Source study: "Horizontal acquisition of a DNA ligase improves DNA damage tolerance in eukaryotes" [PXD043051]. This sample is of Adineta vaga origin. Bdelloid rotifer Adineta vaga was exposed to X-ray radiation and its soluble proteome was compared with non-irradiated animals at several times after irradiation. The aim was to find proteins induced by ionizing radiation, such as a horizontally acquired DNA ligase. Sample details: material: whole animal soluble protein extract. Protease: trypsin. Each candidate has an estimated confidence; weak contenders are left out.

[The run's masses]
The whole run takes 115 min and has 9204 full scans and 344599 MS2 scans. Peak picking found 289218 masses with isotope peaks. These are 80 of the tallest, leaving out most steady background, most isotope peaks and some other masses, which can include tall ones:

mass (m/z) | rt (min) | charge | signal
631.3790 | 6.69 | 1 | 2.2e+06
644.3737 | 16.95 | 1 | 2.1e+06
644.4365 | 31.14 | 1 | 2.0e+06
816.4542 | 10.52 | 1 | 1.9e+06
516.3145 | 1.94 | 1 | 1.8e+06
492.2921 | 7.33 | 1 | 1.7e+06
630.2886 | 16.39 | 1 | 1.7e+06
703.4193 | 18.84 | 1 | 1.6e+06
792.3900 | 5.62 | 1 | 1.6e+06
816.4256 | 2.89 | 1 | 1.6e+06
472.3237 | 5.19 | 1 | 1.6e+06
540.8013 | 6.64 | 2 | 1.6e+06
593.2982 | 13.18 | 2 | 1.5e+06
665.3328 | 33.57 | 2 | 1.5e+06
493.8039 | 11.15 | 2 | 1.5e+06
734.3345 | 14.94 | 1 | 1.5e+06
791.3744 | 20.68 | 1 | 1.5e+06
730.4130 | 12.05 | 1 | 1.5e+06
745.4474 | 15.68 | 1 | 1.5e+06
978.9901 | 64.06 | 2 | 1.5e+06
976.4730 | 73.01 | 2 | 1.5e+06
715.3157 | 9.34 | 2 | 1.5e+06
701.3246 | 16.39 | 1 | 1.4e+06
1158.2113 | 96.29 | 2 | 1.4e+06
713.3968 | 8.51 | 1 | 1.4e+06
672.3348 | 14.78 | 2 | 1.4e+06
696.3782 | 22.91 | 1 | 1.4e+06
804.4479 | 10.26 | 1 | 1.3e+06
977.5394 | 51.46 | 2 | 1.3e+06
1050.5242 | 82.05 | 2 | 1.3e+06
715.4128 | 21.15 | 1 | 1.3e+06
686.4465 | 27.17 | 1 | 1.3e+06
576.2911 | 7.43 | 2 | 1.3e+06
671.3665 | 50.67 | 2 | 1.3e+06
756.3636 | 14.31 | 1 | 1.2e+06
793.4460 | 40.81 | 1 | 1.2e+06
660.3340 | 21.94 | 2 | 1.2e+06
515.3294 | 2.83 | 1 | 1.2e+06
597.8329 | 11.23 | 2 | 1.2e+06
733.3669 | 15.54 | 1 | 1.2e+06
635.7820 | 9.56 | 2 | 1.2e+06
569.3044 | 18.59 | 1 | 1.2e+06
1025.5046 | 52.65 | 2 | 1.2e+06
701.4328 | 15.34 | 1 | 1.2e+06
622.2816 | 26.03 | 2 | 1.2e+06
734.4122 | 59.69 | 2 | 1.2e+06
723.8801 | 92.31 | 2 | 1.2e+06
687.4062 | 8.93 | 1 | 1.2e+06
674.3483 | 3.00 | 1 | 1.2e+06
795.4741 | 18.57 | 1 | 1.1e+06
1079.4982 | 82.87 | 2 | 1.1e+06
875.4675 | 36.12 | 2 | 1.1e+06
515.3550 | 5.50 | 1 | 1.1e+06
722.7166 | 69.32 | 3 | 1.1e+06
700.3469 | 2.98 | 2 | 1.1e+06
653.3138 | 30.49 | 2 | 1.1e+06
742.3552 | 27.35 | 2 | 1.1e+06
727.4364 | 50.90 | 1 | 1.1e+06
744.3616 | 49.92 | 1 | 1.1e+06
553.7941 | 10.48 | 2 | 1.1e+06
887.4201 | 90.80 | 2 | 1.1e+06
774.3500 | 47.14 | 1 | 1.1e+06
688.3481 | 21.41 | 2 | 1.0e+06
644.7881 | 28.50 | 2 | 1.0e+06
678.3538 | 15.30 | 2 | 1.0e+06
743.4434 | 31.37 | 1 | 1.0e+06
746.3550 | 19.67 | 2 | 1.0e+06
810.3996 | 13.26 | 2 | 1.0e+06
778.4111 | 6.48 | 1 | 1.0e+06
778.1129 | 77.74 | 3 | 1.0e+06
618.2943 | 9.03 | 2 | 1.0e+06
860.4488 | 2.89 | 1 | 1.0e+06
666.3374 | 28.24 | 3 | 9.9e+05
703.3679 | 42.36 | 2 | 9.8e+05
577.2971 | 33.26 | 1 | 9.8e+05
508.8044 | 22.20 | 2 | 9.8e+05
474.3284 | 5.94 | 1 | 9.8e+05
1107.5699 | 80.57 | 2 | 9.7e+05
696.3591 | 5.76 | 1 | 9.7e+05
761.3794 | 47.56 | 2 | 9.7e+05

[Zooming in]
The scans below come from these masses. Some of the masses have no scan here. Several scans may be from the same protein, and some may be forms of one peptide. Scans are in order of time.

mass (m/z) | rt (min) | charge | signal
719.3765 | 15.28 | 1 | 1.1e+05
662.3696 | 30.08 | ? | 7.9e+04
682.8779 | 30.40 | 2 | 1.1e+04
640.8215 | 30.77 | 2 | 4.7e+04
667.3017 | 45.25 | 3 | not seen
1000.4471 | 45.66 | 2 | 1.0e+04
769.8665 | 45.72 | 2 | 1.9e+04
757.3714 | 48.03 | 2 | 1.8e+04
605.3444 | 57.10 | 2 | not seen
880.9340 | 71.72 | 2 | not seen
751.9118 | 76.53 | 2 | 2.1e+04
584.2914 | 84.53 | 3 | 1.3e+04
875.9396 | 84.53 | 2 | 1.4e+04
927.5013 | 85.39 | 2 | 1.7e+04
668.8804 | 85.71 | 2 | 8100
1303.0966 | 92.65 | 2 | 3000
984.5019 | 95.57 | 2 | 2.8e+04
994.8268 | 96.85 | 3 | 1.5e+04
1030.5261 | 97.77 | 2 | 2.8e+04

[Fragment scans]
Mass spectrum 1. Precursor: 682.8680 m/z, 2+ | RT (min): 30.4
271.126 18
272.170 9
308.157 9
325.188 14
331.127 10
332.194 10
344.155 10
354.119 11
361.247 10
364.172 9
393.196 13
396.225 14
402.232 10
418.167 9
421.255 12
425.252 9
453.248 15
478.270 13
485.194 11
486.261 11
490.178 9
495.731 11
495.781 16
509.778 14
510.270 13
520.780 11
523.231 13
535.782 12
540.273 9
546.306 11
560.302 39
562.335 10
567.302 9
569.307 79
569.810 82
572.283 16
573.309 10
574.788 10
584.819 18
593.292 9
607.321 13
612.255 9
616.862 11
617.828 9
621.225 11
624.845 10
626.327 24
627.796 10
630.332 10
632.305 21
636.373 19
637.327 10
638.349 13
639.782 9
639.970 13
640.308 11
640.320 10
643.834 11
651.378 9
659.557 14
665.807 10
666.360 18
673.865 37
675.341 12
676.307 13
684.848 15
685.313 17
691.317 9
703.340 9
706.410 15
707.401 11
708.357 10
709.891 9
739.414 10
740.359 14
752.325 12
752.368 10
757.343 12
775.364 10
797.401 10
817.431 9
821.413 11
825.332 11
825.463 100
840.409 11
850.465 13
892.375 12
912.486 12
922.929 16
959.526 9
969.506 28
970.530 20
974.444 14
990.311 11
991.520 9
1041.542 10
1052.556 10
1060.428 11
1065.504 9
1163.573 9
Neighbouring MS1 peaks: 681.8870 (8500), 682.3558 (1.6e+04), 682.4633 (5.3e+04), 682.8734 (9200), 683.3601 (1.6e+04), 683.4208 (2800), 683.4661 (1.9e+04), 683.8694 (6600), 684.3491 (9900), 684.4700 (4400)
Peaks accounted for: y7 825.463, y9 +GS 969.506, y10++ +A 520.780, y11++ +P 569.307, y12++ +N 626.327, b3 +INP 325.188, b4 +A 396.225, b5 +G 453.248, b6 +S 540.273, b7 +P 637.327, b9 +FK 912.486, y11-H2O++ 560.302, b3-NH3 308.157, b11-NH3++ 546.306, a5 425.252, precursor-H2O++ 673.865, y11++ isotope 569.810
Interpretation: INPAGSPFKPVHT
Certainty: firm

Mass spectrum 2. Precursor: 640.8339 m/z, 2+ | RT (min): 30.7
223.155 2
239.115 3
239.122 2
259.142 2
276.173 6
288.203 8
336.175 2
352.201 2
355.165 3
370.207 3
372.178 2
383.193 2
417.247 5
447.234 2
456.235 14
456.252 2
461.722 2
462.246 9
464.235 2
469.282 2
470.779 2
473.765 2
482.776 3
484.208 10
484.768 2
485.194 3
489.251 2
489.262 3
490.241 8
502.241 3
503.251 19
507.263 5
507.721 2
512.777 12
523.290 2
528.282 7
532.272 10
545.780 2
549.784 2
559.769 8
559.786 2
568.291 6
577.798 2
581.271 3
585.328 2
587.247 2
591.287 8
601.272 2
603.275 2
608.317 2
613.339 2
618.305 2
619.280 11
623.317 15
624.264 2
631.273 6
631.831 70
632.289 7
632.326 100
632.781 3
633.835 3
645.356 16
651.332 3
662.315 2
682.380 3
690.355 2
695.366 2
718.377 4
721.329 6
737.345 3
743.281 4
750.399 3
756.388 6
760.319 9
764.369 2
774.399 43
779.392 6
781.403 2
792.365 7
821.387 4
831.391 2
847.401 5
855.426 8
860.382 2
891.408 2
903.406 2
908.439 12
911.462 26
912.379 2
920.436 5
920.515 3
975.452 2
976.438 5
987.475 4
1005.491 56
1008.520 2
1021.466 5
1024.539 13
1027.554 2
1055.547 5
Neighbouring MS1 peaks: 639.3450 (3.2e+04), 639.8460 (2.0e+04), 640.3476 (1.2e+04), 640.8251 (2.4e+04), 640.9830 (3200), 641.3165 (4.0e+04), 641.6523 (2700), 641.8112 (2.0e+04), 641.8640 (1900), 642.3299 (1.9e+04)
Peaks accounted for: y2 +LR 288.203, y3 +E 417.247, y4 +D 532.272, y5 +L 645.356, y6 +E 774.399, y7 +H 911.462, y7++ 456.235, y8 +L 1024.539, y8++ 512.777, b3 +QQL 370.207, b4 +H 507.263, y6-H2O 756.388, y7-H2O++ 447.234, y9-NH3++ 568.291, b2-H2O 239.115, b3-H2O 352.201, b4-H2O 489.262, b4-NH3 490.241, b5-H2O 618.305, b5-NH3 619.280, b7-NH3 847.401, b8-H2O 975.452, b8-NH3 976.438, precursor-H2O++ 631.831, precursor-NH3++ 632.326
Interpretation: QQLHELDELR
Certainty: firm

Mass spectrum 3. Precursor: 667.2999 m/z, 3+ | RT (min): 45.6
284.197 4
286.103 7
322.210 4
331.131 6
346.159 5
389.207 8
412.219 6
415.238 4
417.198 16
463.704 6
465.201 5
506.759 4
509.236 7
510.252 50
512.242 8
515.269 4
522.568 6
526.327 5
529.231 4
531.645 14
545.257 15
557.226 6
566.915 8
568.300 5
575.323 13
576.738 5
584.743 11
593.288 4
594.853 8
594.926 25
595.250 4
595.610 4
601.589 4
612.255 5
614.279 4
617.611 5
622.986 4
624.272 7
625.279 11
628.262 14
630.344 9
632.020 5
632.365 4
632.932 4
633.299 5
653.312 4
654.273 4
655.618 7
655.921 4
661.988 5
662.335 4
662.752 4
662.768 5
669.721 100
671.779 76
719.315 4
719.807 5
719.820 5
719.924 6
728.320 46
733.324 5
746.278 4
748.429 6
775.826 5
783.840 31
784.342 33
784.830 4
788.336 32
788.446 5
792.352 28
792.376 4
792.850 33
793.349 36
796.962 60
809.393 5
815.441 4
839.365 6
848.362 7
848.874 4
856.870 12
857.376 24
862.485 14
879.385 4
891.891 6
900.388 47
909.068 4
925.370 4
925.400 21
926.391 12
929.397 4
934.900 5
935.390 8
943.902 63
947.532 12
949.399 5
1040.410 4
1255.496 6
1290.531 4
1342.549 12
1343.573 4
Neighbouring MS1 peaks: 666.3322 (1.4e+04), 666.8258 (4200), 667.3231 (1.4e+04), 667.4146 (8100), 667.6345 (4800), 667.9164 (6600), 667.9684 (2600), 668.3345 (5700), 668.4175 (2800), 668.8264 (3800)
Peaks accounted for: y4 510.252, y5 +D 625.279, y6 +Y 788.336, y7 +H 925.400, y9++ +QD 584.743, y10++ +S 628.262, y11 +S 1342.549, y11++ 671.779, y12++ +L 728.320, y13++ +Q 792.352, y14++ +E 856.870, y15++ +S 900.388, y16++ +S 943.902, b4 417.198, b5 +Q 545.257, y3-NH3 346.159, y11-H2O++ 662.768, y12-H2O++ 719.315, y12-NH3++ 719.807, y13-NH3++ 783.840, y14-NH3++ 848.362, y16-H2O++ 934.900, y16-NH3++ 935.390, a4 389.207, y12-H2O++ isotope 719.820, y13-NH3++ isotope 784.342, y13++ isotope 792.850, y13++ 2nd isotope 793.349, y14++ isotope 857.376
Interpretation: LSSEQLSSQDHYDFGMR
Certainty: firm

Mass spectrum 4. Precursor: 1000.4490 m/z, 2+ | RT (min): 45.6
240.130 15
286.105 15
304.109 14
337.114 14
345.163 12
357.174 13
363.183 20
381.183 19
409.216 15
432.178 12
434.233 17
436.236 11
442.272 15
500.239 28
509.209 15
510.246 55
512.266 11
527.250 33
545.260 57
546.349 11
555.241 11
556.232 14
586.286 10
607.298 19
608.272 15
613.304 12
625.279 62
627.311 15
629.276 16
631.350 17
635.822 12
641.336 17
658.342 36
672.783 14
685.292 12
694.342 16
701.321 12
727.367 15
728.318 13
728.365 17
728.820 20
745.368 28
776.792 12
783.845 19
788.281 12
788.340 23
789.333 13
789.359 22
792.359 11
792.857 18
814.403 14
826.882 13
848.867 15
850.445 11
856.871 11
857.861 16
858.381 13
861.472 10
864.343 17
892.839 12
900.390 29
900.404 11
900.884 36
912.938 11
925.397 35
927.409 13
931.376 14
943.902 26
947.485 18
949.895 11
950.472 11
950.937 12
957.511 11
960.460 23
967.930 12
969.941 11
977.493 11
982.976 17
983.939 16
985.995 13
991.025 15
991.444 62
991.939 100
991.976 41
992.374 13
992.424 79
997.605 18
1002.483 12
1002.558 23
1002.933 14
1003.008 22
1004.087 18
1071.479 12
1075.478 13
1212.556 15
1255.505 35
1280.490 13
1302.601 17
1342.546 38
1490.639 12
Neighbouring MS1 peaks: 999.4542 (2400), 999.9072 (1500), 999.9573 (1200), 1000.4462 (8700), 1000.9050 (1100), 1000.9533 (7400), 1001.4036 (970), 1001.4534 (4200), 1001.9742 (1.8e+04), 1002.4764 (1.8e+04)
The same neutral mass as scan 3, in a different charge state and at about the same time. Shared peaks include scan 3's y6, y7, y11, y12++, y13++, y14++, y15++ and y16++.
Peaks accounted for: y3 +GMR 363.183, y4 +F 510.246, y5 +D 625.279, y6 +Y 788.340, y7 +H 925.397, y10 +SQD 1255.505, y11 +S 1342.546, y12++ +L 728.318, y13++ +Q 792.359, y14++ +E 856.871, y15++ +S 900.390, y16++ +S 943.902, b5 545.260, b6 +L 658.342, b7 +S 745.368, b9 +SQ 960.460, b10 +D 1075.478, b11 +H 1212.556, b13 +YD 1490.639, y13-NH3++ 783.845, b5-H2O 527.250, b7-H2O 727.367, b8-H2O 814.403, precursor-H2O++ 991.444, precursor-NH3++ 991.939, y12++ isotope 728.820, y13++ isotope 792.857, y15++ isotope 900.884
Interpretation: LSSEQLSSQDHYDFGMR
Certainty: firm

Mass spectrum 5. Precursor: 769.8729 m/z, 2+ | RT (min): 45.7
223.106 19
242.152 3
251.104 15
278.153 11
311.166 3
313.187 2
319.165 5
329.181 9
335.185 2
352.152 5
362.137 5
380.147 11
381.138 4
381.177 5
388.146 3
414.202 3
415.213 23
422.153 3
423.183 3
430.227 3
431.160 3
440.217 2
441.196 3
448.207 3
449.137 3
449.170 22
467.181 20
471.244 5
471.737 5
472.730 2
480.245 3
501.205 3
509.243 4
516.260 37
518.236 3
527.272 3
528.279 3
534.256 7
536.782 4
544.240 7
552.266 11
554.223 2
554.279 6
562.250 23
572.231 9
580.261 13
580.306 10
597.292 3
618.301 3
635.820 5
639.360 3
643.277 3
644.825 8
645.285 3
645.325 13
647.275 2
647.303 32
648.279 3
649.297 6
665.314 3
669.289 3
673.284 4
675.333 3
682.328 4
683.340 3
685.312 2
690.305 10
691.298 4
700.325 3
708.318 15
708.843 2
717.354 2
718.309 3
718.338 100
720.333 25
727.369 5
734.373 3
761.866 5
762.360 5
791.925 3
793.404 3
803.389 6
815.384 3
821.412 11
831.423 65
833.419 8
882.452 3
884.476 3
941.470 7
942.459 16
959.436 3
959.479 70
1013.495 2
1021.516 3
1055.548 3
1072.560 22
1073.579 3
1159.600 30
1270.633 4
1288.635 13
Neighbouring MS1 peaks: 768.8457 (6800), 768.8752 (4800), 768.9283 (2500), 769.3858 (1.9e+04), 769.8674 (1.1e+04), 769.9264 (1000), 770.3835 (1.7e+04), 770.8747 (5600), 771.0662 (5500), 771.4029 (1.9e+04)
Peaks accounted for: y2 +MK 278.153, y3 +H 415.213, y4 +T 516.260, y5 +M 647.303, y6 +A 718.338, y7 +I 831.423, y8 +Q 959.479, y8++ 480.245, y9 +L 1072.560, y9++ 536.782, y10 +S 1159.600, y10++ 580.306, y11 +E 1288.635, y11++ 644.825, b2 +SY 251.104, b3 +E 380.147, b4 +S 467.181, b5 +L 580.261, b6 +Q 708.318, b7 +I 821.412, y6-H2O 700.325, y8-H2O 941.470, y8-NH3 942.459, y8-H2O++ 471.244, y8-NH3++ 471.737, y9-NH3 1055.548, y9-NH3++ 528.279, y11-H2O 1270.633, y11-H2O++ 635.820, y12-H2O++ 717.354, b3-H2O 362.137, b4-H2O 449.170, b5-H2O 562.250, b6-H2O 690.305, b6-NH3 691.298, b7-H2O 803.389, a2 223.106, a3 352.152, a5 552.266, internal LQ 242.152, internal QIA 313.187, internal SLQ 329.181, internal AMTH 441.196, y11++ isotope 645.325
Interpretation: SYESLQIAMTHMK
Certainty: firm

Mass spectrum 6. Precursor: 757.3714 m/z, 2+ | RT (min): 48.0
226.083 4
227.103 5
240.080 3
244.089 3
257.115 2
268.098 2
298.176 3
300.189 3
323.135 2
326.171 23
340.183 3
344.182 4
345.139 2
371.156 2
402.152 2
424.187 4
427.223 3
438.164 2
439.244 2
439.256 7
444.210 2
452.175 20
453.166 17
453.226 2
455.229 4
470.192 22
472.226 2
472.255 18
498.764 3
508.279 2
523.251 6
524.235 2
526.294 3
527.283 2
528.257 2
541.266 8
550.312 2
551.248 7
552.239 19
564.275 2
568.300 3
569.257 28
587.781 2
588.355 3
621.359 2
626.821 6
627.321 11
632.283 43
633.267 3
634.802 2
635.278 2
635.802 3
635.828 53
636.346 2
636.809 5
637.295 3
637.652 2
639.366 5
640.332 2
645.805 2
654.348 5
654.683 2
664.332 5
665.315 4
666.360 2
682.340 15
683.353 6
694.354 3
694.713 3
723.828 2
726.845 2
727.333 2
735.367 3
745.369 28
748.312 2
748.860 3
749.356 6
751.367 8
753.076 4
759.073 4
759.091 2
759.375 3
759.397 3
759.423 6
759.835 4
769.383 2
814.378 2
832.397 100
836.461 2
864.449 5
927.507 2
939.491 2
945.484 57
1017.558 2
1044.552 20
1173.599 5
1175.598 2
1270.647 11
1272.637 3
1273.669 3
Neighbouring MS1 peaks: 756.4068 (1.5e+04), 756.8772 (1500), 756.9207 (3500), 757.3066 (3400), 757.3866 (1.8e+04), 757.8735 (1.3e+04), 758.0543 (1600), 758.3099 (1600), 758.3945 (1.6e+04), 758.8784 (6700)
Peaks accounted for: y4 472.255, y5 +C[+57.0215] 632.283, y6 +L 745.369, y7 +S 832.397, y8 +I 945.484, y9 +V 1044.552, y10 +E 1173.599, y11 +P 1270.647, y11++ 635.828, b2 +EN 244.089, b4 +PE 470.192, b5 +V 569.257, b6 +I 682.340, b7 +S 769.383, y4-NH3 455.229, y11-H2O++ 626.821, y11-NH3++ 627.321, b2-H2O 226.083, b3-H2O 323.135, b4-H2O 452.175, b4-NH3 453.166, b5-H2O 551.248, b5-NH3 552.239, b6-H2O 664.332, b6-NH3 665.315, b7-H2O 751.367, b8-H2O 864.449, a5 541.266, a6 654.348, precursor-NH3++ 748.860, internal PE 227.103, internal PEV 326.171, internal PEVI 439.256
Interpretation: ENPEVISLC[+57.0215]PEAR
Certainty: firm

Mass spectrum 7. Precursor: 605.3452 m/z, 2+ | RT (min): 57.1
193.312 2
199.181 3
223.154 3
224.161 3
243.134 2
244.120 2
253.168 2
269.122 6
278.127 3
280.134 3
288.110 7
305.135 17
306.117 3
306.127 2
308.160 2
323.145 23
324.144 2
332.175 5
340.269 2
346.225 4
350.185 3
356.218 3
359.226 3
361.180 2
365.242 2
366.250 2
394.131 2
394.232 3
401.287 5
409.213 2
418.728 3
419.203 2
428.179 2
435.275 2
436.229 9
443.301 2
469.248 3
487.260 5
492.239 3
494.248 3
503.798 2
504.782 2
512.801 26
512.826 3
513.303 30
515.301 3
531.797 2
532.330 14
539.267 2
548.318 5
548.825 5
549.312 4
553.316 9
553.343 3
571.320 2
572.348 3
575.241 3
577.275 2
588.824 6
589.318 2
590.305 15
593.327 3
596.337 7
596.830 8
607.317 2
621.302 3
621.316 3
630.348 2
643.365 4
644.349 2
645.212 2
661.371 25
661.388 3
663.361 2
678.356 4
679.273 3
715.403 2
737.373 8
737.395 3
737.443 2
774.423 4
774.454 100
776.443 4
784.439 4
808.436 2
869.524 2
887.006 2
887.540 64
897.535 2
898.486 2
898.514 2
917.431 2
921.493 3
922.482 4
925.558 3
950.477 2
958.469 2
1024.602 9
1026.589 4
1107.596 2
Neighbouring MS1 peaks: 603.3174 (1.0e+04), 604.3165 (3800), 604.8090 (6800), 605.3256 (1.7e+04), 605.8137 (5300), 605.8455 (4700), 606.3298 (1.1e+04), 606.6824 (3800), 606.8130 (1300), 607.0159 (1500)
Peaks accounted for: y3 +LLR 401.287, y4 +M 532.330, y5 +E 661.371, y6 +I 774.454, y7 +I 887.540, y8 +H 1024.602, y8++ 512.801, y9++ +A 548.318, b3 +NAH 323.145, b4 +I 436.229, b5 +I 549.312, b6 +E 678.356, b8 +ML 922.482, y4-NH3 515.301, y5-H2O 643.365, y5-NH3 644.349, y7-H2O 869.524, y8-H2O++ 503.798, b3-H2O 305.135, b3-NH3 306.117, b4-NH3 419.203, precursor-H2O++ 596.337, precursor-NH3++ 596.830, internal IE 243.134, internal IIE 356.218, internal IIEM 487.260, y8++ isotope 513.303, y9++ isotope 548.825
Interpretation: NAHIIEMLLR
Certainty: firm

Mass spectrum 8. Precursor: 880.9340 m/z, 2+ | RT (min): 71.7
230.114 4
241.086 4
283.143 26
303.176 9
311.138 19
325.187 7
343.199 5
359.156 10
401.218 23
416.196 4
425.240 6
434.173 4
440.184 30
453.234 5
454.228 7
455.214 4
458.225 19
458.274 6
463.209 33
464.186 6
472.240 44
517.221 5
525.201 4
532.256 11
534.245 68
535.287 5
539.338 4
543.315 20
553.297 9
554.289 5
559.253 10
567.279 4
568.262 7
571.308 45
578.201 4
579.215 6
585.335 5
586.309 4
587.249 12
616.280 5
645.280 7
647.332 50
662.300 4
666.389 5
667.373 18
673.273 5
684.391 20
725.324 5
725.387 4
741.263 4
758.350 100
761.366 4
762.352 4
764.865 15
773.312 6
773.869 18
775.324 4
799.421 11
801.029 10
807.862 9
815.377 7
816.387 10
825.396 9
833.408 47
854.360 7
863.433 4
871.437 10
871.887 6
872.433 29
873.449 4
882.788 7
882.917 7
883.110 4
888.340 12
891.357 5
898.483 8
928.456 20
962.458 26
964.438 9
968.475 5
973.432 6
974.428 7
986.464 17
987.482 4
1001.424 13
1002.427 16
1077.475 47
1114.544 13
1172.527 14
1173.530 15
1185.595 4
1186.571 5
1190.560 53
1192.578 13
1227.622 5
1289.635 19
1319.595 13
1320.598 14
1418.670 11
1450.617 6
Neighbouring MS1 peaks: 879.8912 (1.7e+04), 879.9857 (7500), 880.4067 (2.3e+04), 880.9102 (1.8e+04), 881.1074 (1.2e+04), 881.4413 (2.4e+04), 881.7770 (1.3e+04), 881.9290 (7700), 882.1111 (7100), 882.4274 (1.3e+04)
Peaks accounted for: y2 +QR 303.176, y3 +C[+57.0215] 463.209, y4 +A 534.245, y5 +L 647.332, y6 +W 833.408, y7 +E 962.458, y8 +D 1077.475, y9 +L 1190.560, y10 +V 1289.635, y11 +E 1418.670, y12++ +Q 773.869, b3 +ITQ 343.199, b4 +E 472.240, b5 +V 571.308, b6 +L 684.391, b7 +D 799.421, b8 +E 928.456, b9 +W 1114.544, b10 +L 1227.622, y4-NH3 517.221, y6-NH3 816.387, y9-NH3 1173.530, y12-H2O++ 764.865, b3-H2O 325.187, b4-H2O 454.228, b4-NH3 455.214, b5-H2O 553.297, b5-NH3 554.289, b6-H2O 666.389, b6-NH3 667.373, a5 543.315, internal TQ 230.114, internal TQE 359.156, internal TQEV 458.225
Interpretation: ITQEVLDEWLAC[+57.0215]QR
Certainty: firm
Likely co-fragmented peptide: FYEFGEDIPEMPER, charge 2, m/z 879.89; its peaks: b2 311.138, b3 440.184, y4 532.256, b4 587.249, y6 758.350, b6 773.312, y7 871.437, b7 888.340, y8 986.464, b8 1001.424, y10 1172.527, y11 1319.595

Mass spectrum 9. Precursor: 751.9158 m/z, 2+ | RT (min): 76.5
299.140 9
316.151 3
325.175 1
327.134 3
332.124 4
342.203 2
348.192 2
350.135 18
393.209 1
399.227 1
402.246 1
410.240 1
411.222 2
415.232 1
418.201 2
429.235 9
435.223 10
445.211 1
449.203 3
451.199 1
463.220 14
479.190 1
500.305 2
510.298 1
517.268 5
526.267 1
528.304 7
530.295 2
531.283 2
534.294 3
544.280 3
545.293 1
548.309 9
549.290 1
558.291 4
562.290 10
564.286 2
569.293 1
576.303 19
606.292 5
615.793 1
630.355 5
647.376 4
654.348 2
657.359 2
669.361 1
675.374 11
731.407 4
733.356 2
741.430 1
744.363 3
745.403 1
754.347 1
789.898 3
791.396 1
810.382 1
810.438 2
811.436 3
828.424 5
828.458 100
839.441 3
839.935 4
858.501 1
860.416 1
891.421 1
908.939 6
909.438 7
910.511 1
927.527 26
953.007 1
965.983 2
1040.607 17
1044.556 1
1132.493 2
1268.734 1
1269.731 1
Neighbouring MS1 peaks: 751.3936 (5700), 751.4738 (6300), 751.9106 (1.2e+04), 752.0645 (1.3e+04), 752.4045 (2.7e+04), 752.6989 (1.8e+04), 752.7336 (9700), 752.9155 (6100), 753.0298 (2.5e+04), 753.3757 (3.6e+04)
Peaks accounted for: y3 +NIR 402.246, y4 +D 517.268, y5 +I 630.355, y6 +T 731.407, y7 +P 828.458, y8 +V 927.527, y9 +L 1040.607, y11 +DI 1268.734, b3 +FSD 350.135, b4 +I 463.220, b5 +L 576.303, b6 +V 675.374, y7-H2O 810.438, y7-NH3 811.436, y8-NH3 910.511, b3-H2O 332.124, b4-H2O 445.211, b5-H2O 558.291, b6-H2O 657.359, a4 435.223, a5 548.309, a6 647.376, internal SDI 316.151, internal DIL 342.203, internal SDIL 429.235, internal PTIDNI 654.348, y11 isotope 1269.731
Interpretation: FSDILVPTIDNIR
Certainty: firm

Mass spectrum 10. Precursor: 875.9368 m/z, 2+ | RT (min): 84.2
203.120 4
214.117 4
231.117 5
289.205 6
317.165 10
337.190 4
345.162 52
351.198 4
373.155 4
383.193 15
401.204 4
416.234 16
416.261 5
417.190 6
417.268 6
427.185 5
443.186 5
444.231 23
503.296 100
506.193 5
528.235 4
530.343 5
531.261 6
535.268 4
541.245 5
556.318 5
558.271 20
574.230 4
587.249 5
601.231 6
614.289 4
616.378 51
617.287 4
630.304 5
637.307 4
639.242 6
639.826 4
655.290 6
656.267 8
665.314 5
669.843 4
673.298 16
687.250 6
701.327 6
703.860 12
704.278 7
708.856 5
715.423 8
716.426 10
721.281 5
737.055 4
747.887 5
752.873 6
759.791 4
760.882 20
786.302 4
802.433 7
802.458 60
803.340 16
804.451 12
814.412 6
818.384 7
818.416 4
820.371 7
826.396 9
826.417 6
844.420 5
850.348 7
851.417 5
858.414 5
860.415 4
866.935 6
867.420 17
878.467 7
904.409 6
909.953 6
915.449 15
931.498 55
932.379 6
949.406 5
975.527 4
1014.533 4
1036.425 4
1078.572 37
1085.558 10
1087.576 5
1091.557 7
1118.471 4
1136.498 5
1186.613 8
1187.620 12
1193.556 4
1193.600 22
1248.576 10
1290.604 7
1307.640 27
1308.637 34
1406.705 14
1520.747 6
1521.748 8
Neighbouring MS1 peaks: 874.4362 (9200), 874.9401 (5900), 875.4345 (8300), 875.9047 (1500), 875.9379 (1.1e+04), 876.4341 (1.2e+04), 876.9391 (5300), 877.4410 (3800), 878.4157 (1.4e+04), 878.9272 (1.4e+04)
Peaks accounted for: y3 +QLR 416.261, y4 +S 503.296, y5 +I 616.378, y6 +W 802.458, y7 +E 931.498, y8 +F 1078.572, y9 +D 1193.600, y10 +N 1307.640, y11 +V 1406.705, y11++ 703.860, y12 +N 1520.747, y12++ 760.882, y13++ +M 826.396, b2 +VM 231.117, b3 +N 345.162, b4 +V 444.231, b5 +N 558.271, b6 +D 673.298, b7 +F 820.371, b8 +E 949.406, b10 +WI 1248.576, y10-NH3 1290.604, b5-NH3 541.245, b6-H2O 655.290, b6-NH3 656.267, b7-NH3 803.340, b8-NH3 932.379, b9-NH3 1118.471, a2 203.120, a3 317.165, a4 416.234, precursor-H2O++ 866.935, precursor-NH3++ 867.420, internal NVND 443.186, y10 isotope 1308.637, y12 isotope 1521.748
Interpretation: VMNVNDFEWISQLR
Certainty: firm
Likely co-fragmented peptide: EASIYTGITLSEYFR, charge 2, m/z 875.44; its peaks: b4 401.204, b6 665.314, y5 701.327, y6 814.412, y9 1085.558, y10 1186.613

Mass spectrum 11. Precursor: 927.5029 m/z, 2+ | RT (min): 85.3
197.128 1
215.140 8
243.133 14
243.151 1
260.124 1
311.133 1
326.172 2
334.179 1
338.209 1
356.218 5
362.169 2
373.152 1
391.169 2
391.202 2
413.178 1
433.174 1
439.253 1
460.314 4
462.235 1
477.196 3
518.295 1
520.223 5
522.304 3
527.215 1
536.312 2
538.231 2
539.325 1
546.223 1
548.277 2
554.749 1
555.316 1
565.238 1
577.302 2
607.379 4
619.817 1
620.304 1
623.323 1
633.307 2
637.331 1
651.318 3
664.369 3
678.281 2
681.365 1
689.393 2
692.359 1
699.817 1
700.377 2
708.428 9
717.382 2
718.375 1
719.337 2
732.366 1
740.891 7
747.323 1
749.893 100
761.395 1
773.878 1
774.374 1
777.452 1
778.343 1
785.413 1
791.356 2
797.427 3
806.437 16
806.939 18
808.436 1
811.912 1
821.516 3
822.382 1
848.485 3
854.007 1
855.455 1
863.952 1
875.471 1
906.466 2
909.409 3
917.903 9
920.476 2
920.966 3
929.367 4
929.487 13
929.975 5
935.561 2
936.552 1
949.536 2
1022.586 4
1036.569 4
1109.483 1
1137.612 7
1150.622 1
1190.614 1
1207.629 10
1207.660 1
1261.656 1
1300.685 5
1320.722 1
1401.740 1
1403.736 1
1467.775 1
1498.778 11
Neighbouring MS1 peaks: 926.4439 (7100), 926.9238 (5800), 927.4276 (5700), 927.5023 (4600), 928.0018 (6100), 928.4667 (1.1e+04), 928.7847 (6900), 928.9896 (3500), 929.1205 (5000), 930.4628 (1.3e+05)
Peaks accounted for: y4 460.314, y5 +F 607.379, y6 +T 708.428, y7 +L 821.516, y8 +N 935.561, y9 +S 1022.586, y10 +D 1137.612, y11 +Y 1300.685, y12 +T 1401.740, y13 +P 1498.778, y13++ 749.893, y14++ +I 806.437, b2 +EI 243.133, b3 +I 356.218, b6 +PTY 717.382, y12-H2O++ 692.359, y13-H2O++ 740.891, y14-H2O++ 797.427, b3-H2O 338.209, b5-H2O 536.312, a2 215.140, internal PTY 362.169, internal PTYD 477.196, y14++ isotope 806.939
Interpretation: EIIPTYDSNLTFSLIK
Certainty: firm

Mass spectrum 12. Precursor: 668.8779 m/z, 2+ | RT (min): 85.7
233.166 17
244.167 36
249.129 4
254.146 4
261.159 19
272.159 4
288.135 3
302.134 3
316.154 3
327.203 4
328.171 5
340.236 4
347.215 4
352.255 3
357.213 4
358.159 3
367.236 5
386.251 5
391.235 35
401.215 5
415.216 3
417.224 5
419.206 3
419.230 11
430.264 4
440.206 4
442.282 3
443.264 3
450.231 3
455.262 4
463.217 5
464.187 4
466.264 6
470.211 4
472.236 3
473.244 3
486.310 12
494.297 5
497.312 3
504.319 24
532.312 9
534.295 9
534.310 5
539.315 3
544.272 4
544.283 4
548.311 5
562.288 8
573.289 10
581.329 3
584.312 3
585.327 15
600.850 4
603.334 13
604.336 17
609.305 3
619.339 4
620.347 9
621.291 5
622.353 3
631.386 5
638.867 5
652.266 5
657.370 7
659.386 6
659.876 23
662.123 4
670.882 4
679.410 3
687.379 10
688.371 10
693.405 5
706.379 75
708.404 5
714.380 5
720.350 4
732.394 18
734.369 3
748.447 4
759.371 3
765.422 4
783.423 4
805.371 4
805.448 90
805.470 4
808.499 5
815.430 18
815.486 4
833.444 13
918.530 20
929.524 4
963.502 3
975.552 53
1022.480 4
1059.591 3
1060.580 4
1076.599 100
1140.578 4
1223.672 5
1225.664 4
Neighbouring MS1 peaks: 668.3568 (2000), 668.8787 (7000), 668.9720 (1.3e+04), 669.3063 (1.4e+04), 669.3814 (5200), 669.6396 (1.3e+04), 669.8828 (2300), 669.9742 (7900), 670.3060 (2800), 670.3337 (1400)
Peaks accounted for: y2 +PK 244.167, y3 +F 391.235, y4 +L 504.319, y5 +D 619.339, y6 +S 706.379, y7 +V 805.448, y8 +I 918.530, y9 +G 975.552, y10 +T 1076.599, y11 +F 1223.672, b2 +LF 261.159, b4 +TG 419.230, b5 +I 532.312, b6 +V 631.386, b8 +SD 833.444, y4-H2O 486.310, y6-H2O 688.371, y11-H2O++ 603.334, b4-H2O 401.215, b8-H2O 815.430, a2 233.166, precursor-H2O++ 659.876, internal TGI 272.159, internal VSD 302.134, internal SDL 316.154, internal GIVS 357.213, internal SDLF 463.217, internal DLFP 473.244
Interpretation: LFTGIVSDLFPK
Certainty: firm

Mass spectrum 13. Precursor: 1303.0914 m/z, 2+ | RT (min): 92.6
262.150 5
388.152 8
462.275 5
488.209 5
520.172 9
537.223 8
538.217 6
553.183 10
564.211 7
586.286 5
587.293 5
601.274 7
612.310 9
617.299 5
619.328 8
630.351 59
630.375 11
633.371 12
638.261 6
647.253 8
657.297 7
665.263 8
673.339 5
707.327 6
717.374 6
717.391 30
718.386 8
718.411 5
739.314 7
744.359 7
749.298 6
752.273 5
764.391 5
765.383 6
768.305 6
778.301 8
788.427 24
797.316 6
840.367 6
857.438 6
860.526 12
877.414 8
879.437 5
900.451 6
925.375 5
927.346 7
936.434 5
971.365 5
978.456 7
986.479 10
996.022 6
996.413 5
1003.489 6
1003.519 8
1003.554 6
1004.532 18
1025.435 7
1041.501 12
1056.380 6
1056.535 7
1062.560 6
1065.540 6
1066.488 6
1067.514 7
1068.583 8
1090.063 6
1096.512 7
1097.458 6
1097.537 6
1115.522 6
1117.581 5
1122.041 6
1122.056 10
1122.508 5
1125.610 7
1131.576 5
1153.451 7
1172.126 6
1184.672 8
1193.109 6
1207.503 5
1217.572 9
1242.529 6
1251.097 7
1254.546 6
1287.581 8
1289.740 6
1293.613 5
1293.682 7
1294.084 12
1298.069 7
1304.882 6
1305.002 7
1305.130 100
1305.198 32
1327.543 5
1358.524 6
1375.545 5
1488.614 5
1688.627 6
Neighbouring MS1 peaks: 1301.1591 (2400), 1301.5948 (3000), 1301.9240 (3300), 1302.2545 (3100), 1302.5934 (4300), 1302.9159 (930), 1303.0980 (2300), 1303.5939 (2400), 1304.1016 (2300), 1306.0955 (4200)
Peaks accounted for: y2 +SR 262.150, y4 +TV 462.275, y6 +PA 630.351, y7 +S 717.391, y8 +A 788.427, y10 +SQ 1003.519, y21++ 1122.041, b5 564.211, b6 +T 665.263, b8 +MM 927.346, b13 1488.614, y10-NH3 986.479, b6-H2O 647.253, b7-H2O 778.301, precursor-H2O++ 1293.613, precursor-NH3++ 1294.084
Interpretation: MTEAMTMMFEVADLSQASPATVSR at M+1
Certainty: fair
Next best: MTEAMTMMFEVADLSQ[+0.9840]ASPATVSR [speculative]

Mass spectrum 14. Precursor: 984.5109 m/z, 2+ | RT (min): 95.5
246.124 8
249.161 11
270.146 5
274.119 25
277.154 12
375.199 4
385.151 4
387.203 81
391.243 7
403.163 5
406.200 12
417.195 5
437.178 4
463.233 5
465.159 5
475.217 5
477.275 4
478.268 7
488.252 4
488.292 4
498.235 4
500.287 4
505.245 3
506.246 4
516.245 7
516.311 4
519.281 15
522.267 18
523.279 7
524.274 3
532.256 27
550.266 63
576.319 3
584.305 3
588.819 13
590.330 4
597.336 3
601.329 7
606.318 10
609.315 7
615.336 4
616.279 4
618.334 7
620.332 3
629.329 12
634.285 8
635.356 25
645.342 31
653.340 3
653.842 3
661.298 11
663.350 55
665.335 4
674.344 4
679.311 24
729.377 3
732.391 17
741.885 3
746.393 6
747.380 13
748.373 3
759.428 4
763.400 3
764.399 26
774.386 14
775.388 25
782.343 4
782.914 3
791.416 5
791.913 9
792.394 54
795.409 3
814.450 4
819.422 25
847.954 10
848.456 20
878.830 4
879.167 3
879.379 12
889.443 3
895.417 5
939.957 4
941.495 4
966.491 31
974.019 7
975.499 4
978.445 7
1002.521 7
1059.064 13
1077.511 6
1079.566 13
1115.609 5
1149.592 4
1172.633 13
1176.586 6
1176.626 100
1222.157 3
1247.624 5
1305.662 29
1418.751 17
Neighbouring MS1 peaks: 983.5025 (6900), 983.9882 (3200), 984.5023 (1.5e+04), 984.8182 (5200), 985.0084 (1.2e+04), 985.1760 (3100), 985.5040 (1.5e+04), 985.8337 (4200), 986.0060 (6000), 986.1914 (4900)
Peaks accounted for: y4 516.311, y6 +SE 732.391, y7 +S 819.422, y8 +F 966.491, y9 +I 1079.566, y10 +P 1176.626, y10++ 588.819, y11 +E 1305.662, y11++ 653.340, y12 +L 1418.751, y13++ +Y 791.416, y14++ +L 847.954, b2 +SW 274.119, b3 +L 387.203, b4 +Y 550.266, b5 +L 663.350, b6 +E 792.394, b7 +P 889.443, b8 +I 1002.521, b9 +F 1149.592, b4-H2O 532.256, b5-H2O 645.342, b6-H2O 774.386, a2 246.124, a5 635.356, a6 764.399, precursor-H2O++ 975.499, internal LY-CO 249.161, internal LY 277.154, internal YLE 406.200, internal WLY 463.233, internal LYLE 519.281, internal WLYL 576.319, y11++ isotope 653.842, y13++ isotope 791.913, y14++ isotope 848.456
Interpretation: SWLYLEPIFSSEDIIR
Certainty: firm

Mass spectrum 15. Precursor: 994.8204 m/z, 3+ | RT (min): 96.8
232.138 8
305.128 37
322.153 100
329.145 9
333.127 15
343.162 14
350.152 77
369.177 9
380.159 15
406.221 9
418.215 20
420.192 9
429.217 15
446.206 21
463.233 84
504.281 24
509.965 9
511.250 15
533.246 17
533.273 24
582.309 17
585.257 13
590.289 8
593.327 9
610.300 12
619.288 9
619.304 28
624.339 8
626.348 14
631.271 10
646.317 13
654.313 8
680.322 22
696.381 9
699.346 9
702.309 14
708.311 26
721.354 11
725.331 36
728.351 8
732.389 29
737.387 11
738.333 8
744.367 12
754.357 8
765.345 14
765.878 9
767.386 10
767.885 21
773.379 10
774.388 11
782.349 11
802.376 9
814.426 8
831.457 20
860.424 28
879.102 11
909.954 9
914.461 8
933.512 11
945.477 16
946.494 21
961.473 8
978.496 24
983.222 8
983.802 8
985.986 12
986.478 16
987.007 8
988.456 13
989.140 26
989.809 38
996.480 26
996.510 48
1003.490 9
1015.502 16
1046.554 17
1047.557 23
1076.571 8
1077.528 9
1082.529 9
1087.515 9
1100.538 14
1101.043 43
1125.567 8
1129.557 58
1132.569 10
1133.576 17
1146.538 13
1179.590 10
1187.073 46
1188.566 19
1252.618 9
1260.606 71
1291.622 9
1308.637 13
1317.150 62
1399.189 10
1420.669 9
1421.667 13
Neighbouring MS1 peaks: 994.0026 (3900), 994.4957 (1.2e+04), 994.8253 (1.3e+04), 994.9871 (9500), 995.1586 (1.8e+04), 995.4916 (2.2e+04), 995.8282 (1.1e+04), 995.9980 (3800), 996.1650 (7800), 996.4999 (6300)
Peaks accounted for: y4 504.281, y5 +D 619.304, y6 +L 732.389, y7 +V 831.457, y9 +NT 1046.554, y11 +NM 1291.622, y11++ 646.317, y12 +E 1420.669, y13++ +I 767.386, y14++ +W 860.424, y15++ +V 909.954, y16++ +A 945.477, y19++ +PVD 1101.043, y20++ +G 1129.557, y21++ +D 1187.073, y22++ +F 1260.606, y23++ +L 1317.150, b2 +WY 350.152, b3 +L 463.233, b4 +F 610.300, b5 +D 725.331, b6 +G 782.349, y7-NH3 814.426, y23-NH3++ 1308.637, b10-H2O 1146.538, a2 322.153, a4 582.309, a6 754.357, precursor-NH3+++ 989.140, internal DGPV 369.177, internal WIE 429.217, internal MNTV 446.206, y12 isotope 1421.667
Interpretation: WYLFDGPVDAVWIENMNTVLDDNKK
Certainty: firm

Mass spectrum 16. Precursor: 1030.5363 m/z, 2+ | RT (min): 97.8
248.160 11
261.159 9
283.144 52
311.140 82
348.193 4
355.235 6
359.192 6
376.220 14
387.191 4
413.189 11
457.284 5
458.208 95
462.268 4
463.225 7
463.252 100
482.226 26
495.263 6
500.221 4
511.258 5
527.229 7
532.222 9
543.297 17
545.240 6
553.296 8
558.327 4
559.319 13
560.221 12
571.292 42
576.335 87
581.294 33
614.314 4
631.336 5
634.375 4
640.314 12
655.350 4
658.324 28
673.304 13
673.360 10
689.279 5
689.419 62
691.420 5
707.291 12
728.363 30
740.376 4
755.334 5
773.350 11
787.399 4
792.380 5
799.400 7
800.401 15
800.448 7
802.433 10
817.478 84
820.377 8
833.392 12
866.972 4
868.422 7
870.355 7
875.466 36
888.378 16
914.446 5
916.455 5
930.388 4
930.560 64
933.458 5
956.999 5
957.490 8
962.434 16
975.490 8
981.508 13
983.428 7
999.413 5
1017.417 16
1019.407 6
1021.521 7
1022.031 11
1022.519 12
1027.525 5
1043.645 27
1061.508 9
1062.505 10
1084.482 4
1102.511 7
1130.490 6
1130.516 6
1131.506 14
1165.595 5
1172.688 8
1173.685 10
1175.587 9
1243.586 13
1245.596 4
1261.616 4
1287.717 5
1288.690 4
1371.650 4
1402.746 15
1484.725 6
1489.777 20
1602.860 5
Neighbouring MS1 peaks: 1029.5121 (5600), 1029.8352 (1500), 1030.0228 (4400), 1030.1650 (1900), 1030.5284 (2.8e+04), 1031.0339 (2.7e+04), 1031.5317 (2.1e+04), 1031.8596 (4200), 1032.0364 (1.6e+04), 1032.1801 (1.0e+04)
Peaks accounted for: y2 +TK 248.160, y3 +Q 376.220, y4 +S 463.252, y5 +L 576.335, y6 +I 689.419, y7 +Q 817.478, y8 +L 930.560, y9 +L 1043.645, y10 +E 1172.688, y11 +D 1287.717, y12 +D 1402.746, y13 +S 1489.777, y14 +L 1602.860, y15++ +F 875.466, y16++ +Y 956.999, b2 +FY 311.140, b3 +F 458.208, b4 +L 571.292, b5 +S 658.324, b6 +D 773.350, b7 +D 888.378, b8 +E 1017.417, b10 +LL 1243.586, b11 +Q 1371.650, b12 +I 1484.725, y3-NH3 359.192, y5-H2O 558.327, y7-NH3 800.448, b5-H2O 640.314, b6-H2O 755.334, b8-H2O 999.413, a2 283.144, a4 543.297, precursor-H2O++ 1021.521, internal FL 261.159, internal FLS 348.193, internal LLQ 355.235, internal YFLS 511.258, precursor-H2O++ isotope 1022.031, y10 isotope 1173.685
Interpretation: FYFLSDDELLQILSQTK
Certainty: firm

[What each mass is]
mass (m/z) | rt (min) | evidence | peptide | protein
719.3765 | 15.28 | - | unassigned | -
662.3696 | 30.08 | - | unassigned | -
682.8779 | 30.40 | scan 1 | INPAGSPFKPVHT | Dynein heavy chain 1, axonemal (A0A813TSS1)
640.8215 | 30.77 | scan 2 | QQLHELDELR | Dynein heavy chain 1, axonemal (A0A813TSS1)
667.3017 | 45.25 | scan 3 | LSSEQLSSQDHYDFGMR | Dynein heavy chain 1, axonemal (A0A813TSS1)
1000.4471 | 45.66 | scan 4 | LSSEQLSSQDHYDFGMR | Dynein heavy chain 1, axonemal (A0A813TSS1)
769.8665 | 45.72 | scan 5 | SYESLQIAMTHMK | Dynein heavy chain 1, axonemal (A0A813TSS1)
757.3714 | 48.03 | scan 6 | ENPEVISLC[+57.0215]PEAR | Dynein heavy chain 1, axonemal (A0A813TSS1)
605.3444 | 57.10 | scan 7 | NAHIIEMLLR | Dynein heavy chain 1, axonemal (A0A813TSS1)
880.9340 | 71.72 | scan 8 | ITQEVLDEWLAC[+57.0215]QR | Dynein heavy chain 1, axonemal (A0A813TSS1)
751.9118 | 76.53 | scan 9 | FSDILVPTIDNIR | Dynein heavy chain 1, axonemal (A0A813TSS1)
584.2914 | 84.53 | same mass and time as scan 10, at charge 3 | VMNVNDFEWISQLR | Dynein heavy chain 1, axonemal (A0A813TSS1)
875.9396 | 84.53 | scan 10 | VMNVNDFEWISQLR | Dynein heavy chain 1, axonemal (A0A813TSS1)
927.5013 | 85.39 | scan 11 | EIIPTYDSNLTFSLIK | Dynein heavy chain 1, axonemal (A0A813TSS1)
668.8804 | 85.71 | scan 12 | LFTGIVSDLFPK | Dynein heavy chain 1, axonemal (A0A813TSS1)
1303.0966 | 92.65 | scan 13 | MTEAMTMMFEVADLSQASPATVSR at M+1 (uncertain) | Dynein heavy chain 1, axonemal (A0A813TSS1)
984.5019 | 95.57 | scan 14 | SWLYLEPIFSSEDIIR | Dynein heavy chain 1, axonemal (A0A813TSS1)
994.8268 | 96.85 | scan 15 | WYLFDGPVDAVWIENMNTVLDDNKK | Dynein heavy chain 1, axonemal (A0A813TSS1)
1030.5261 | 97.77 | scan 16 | FYFLSDDELLQILSQTK | Dynein heavy chain 1, axonemal (A0A813TSS1)

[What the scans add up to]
- Scans 1, 2, 3, 4, 5, 6, 7, 8, 9, 10, 11, 12, 13, 14, 15 and 16: 15 peptides of Dynein heavy chain 1, axonemal (EDS130_LOCUS5585, A0A813TSS1, Adineta ricciae). These scans cover residues 1249-1278, 1303-1315, 1348-1364, 1484-1493, 1530-1543, 1792-1808, 1852-1863, 1923-1935, 1938-1950, 1996-2020, 2031-2054, 2110-2125 and 2262-2284 of its 3606 residues.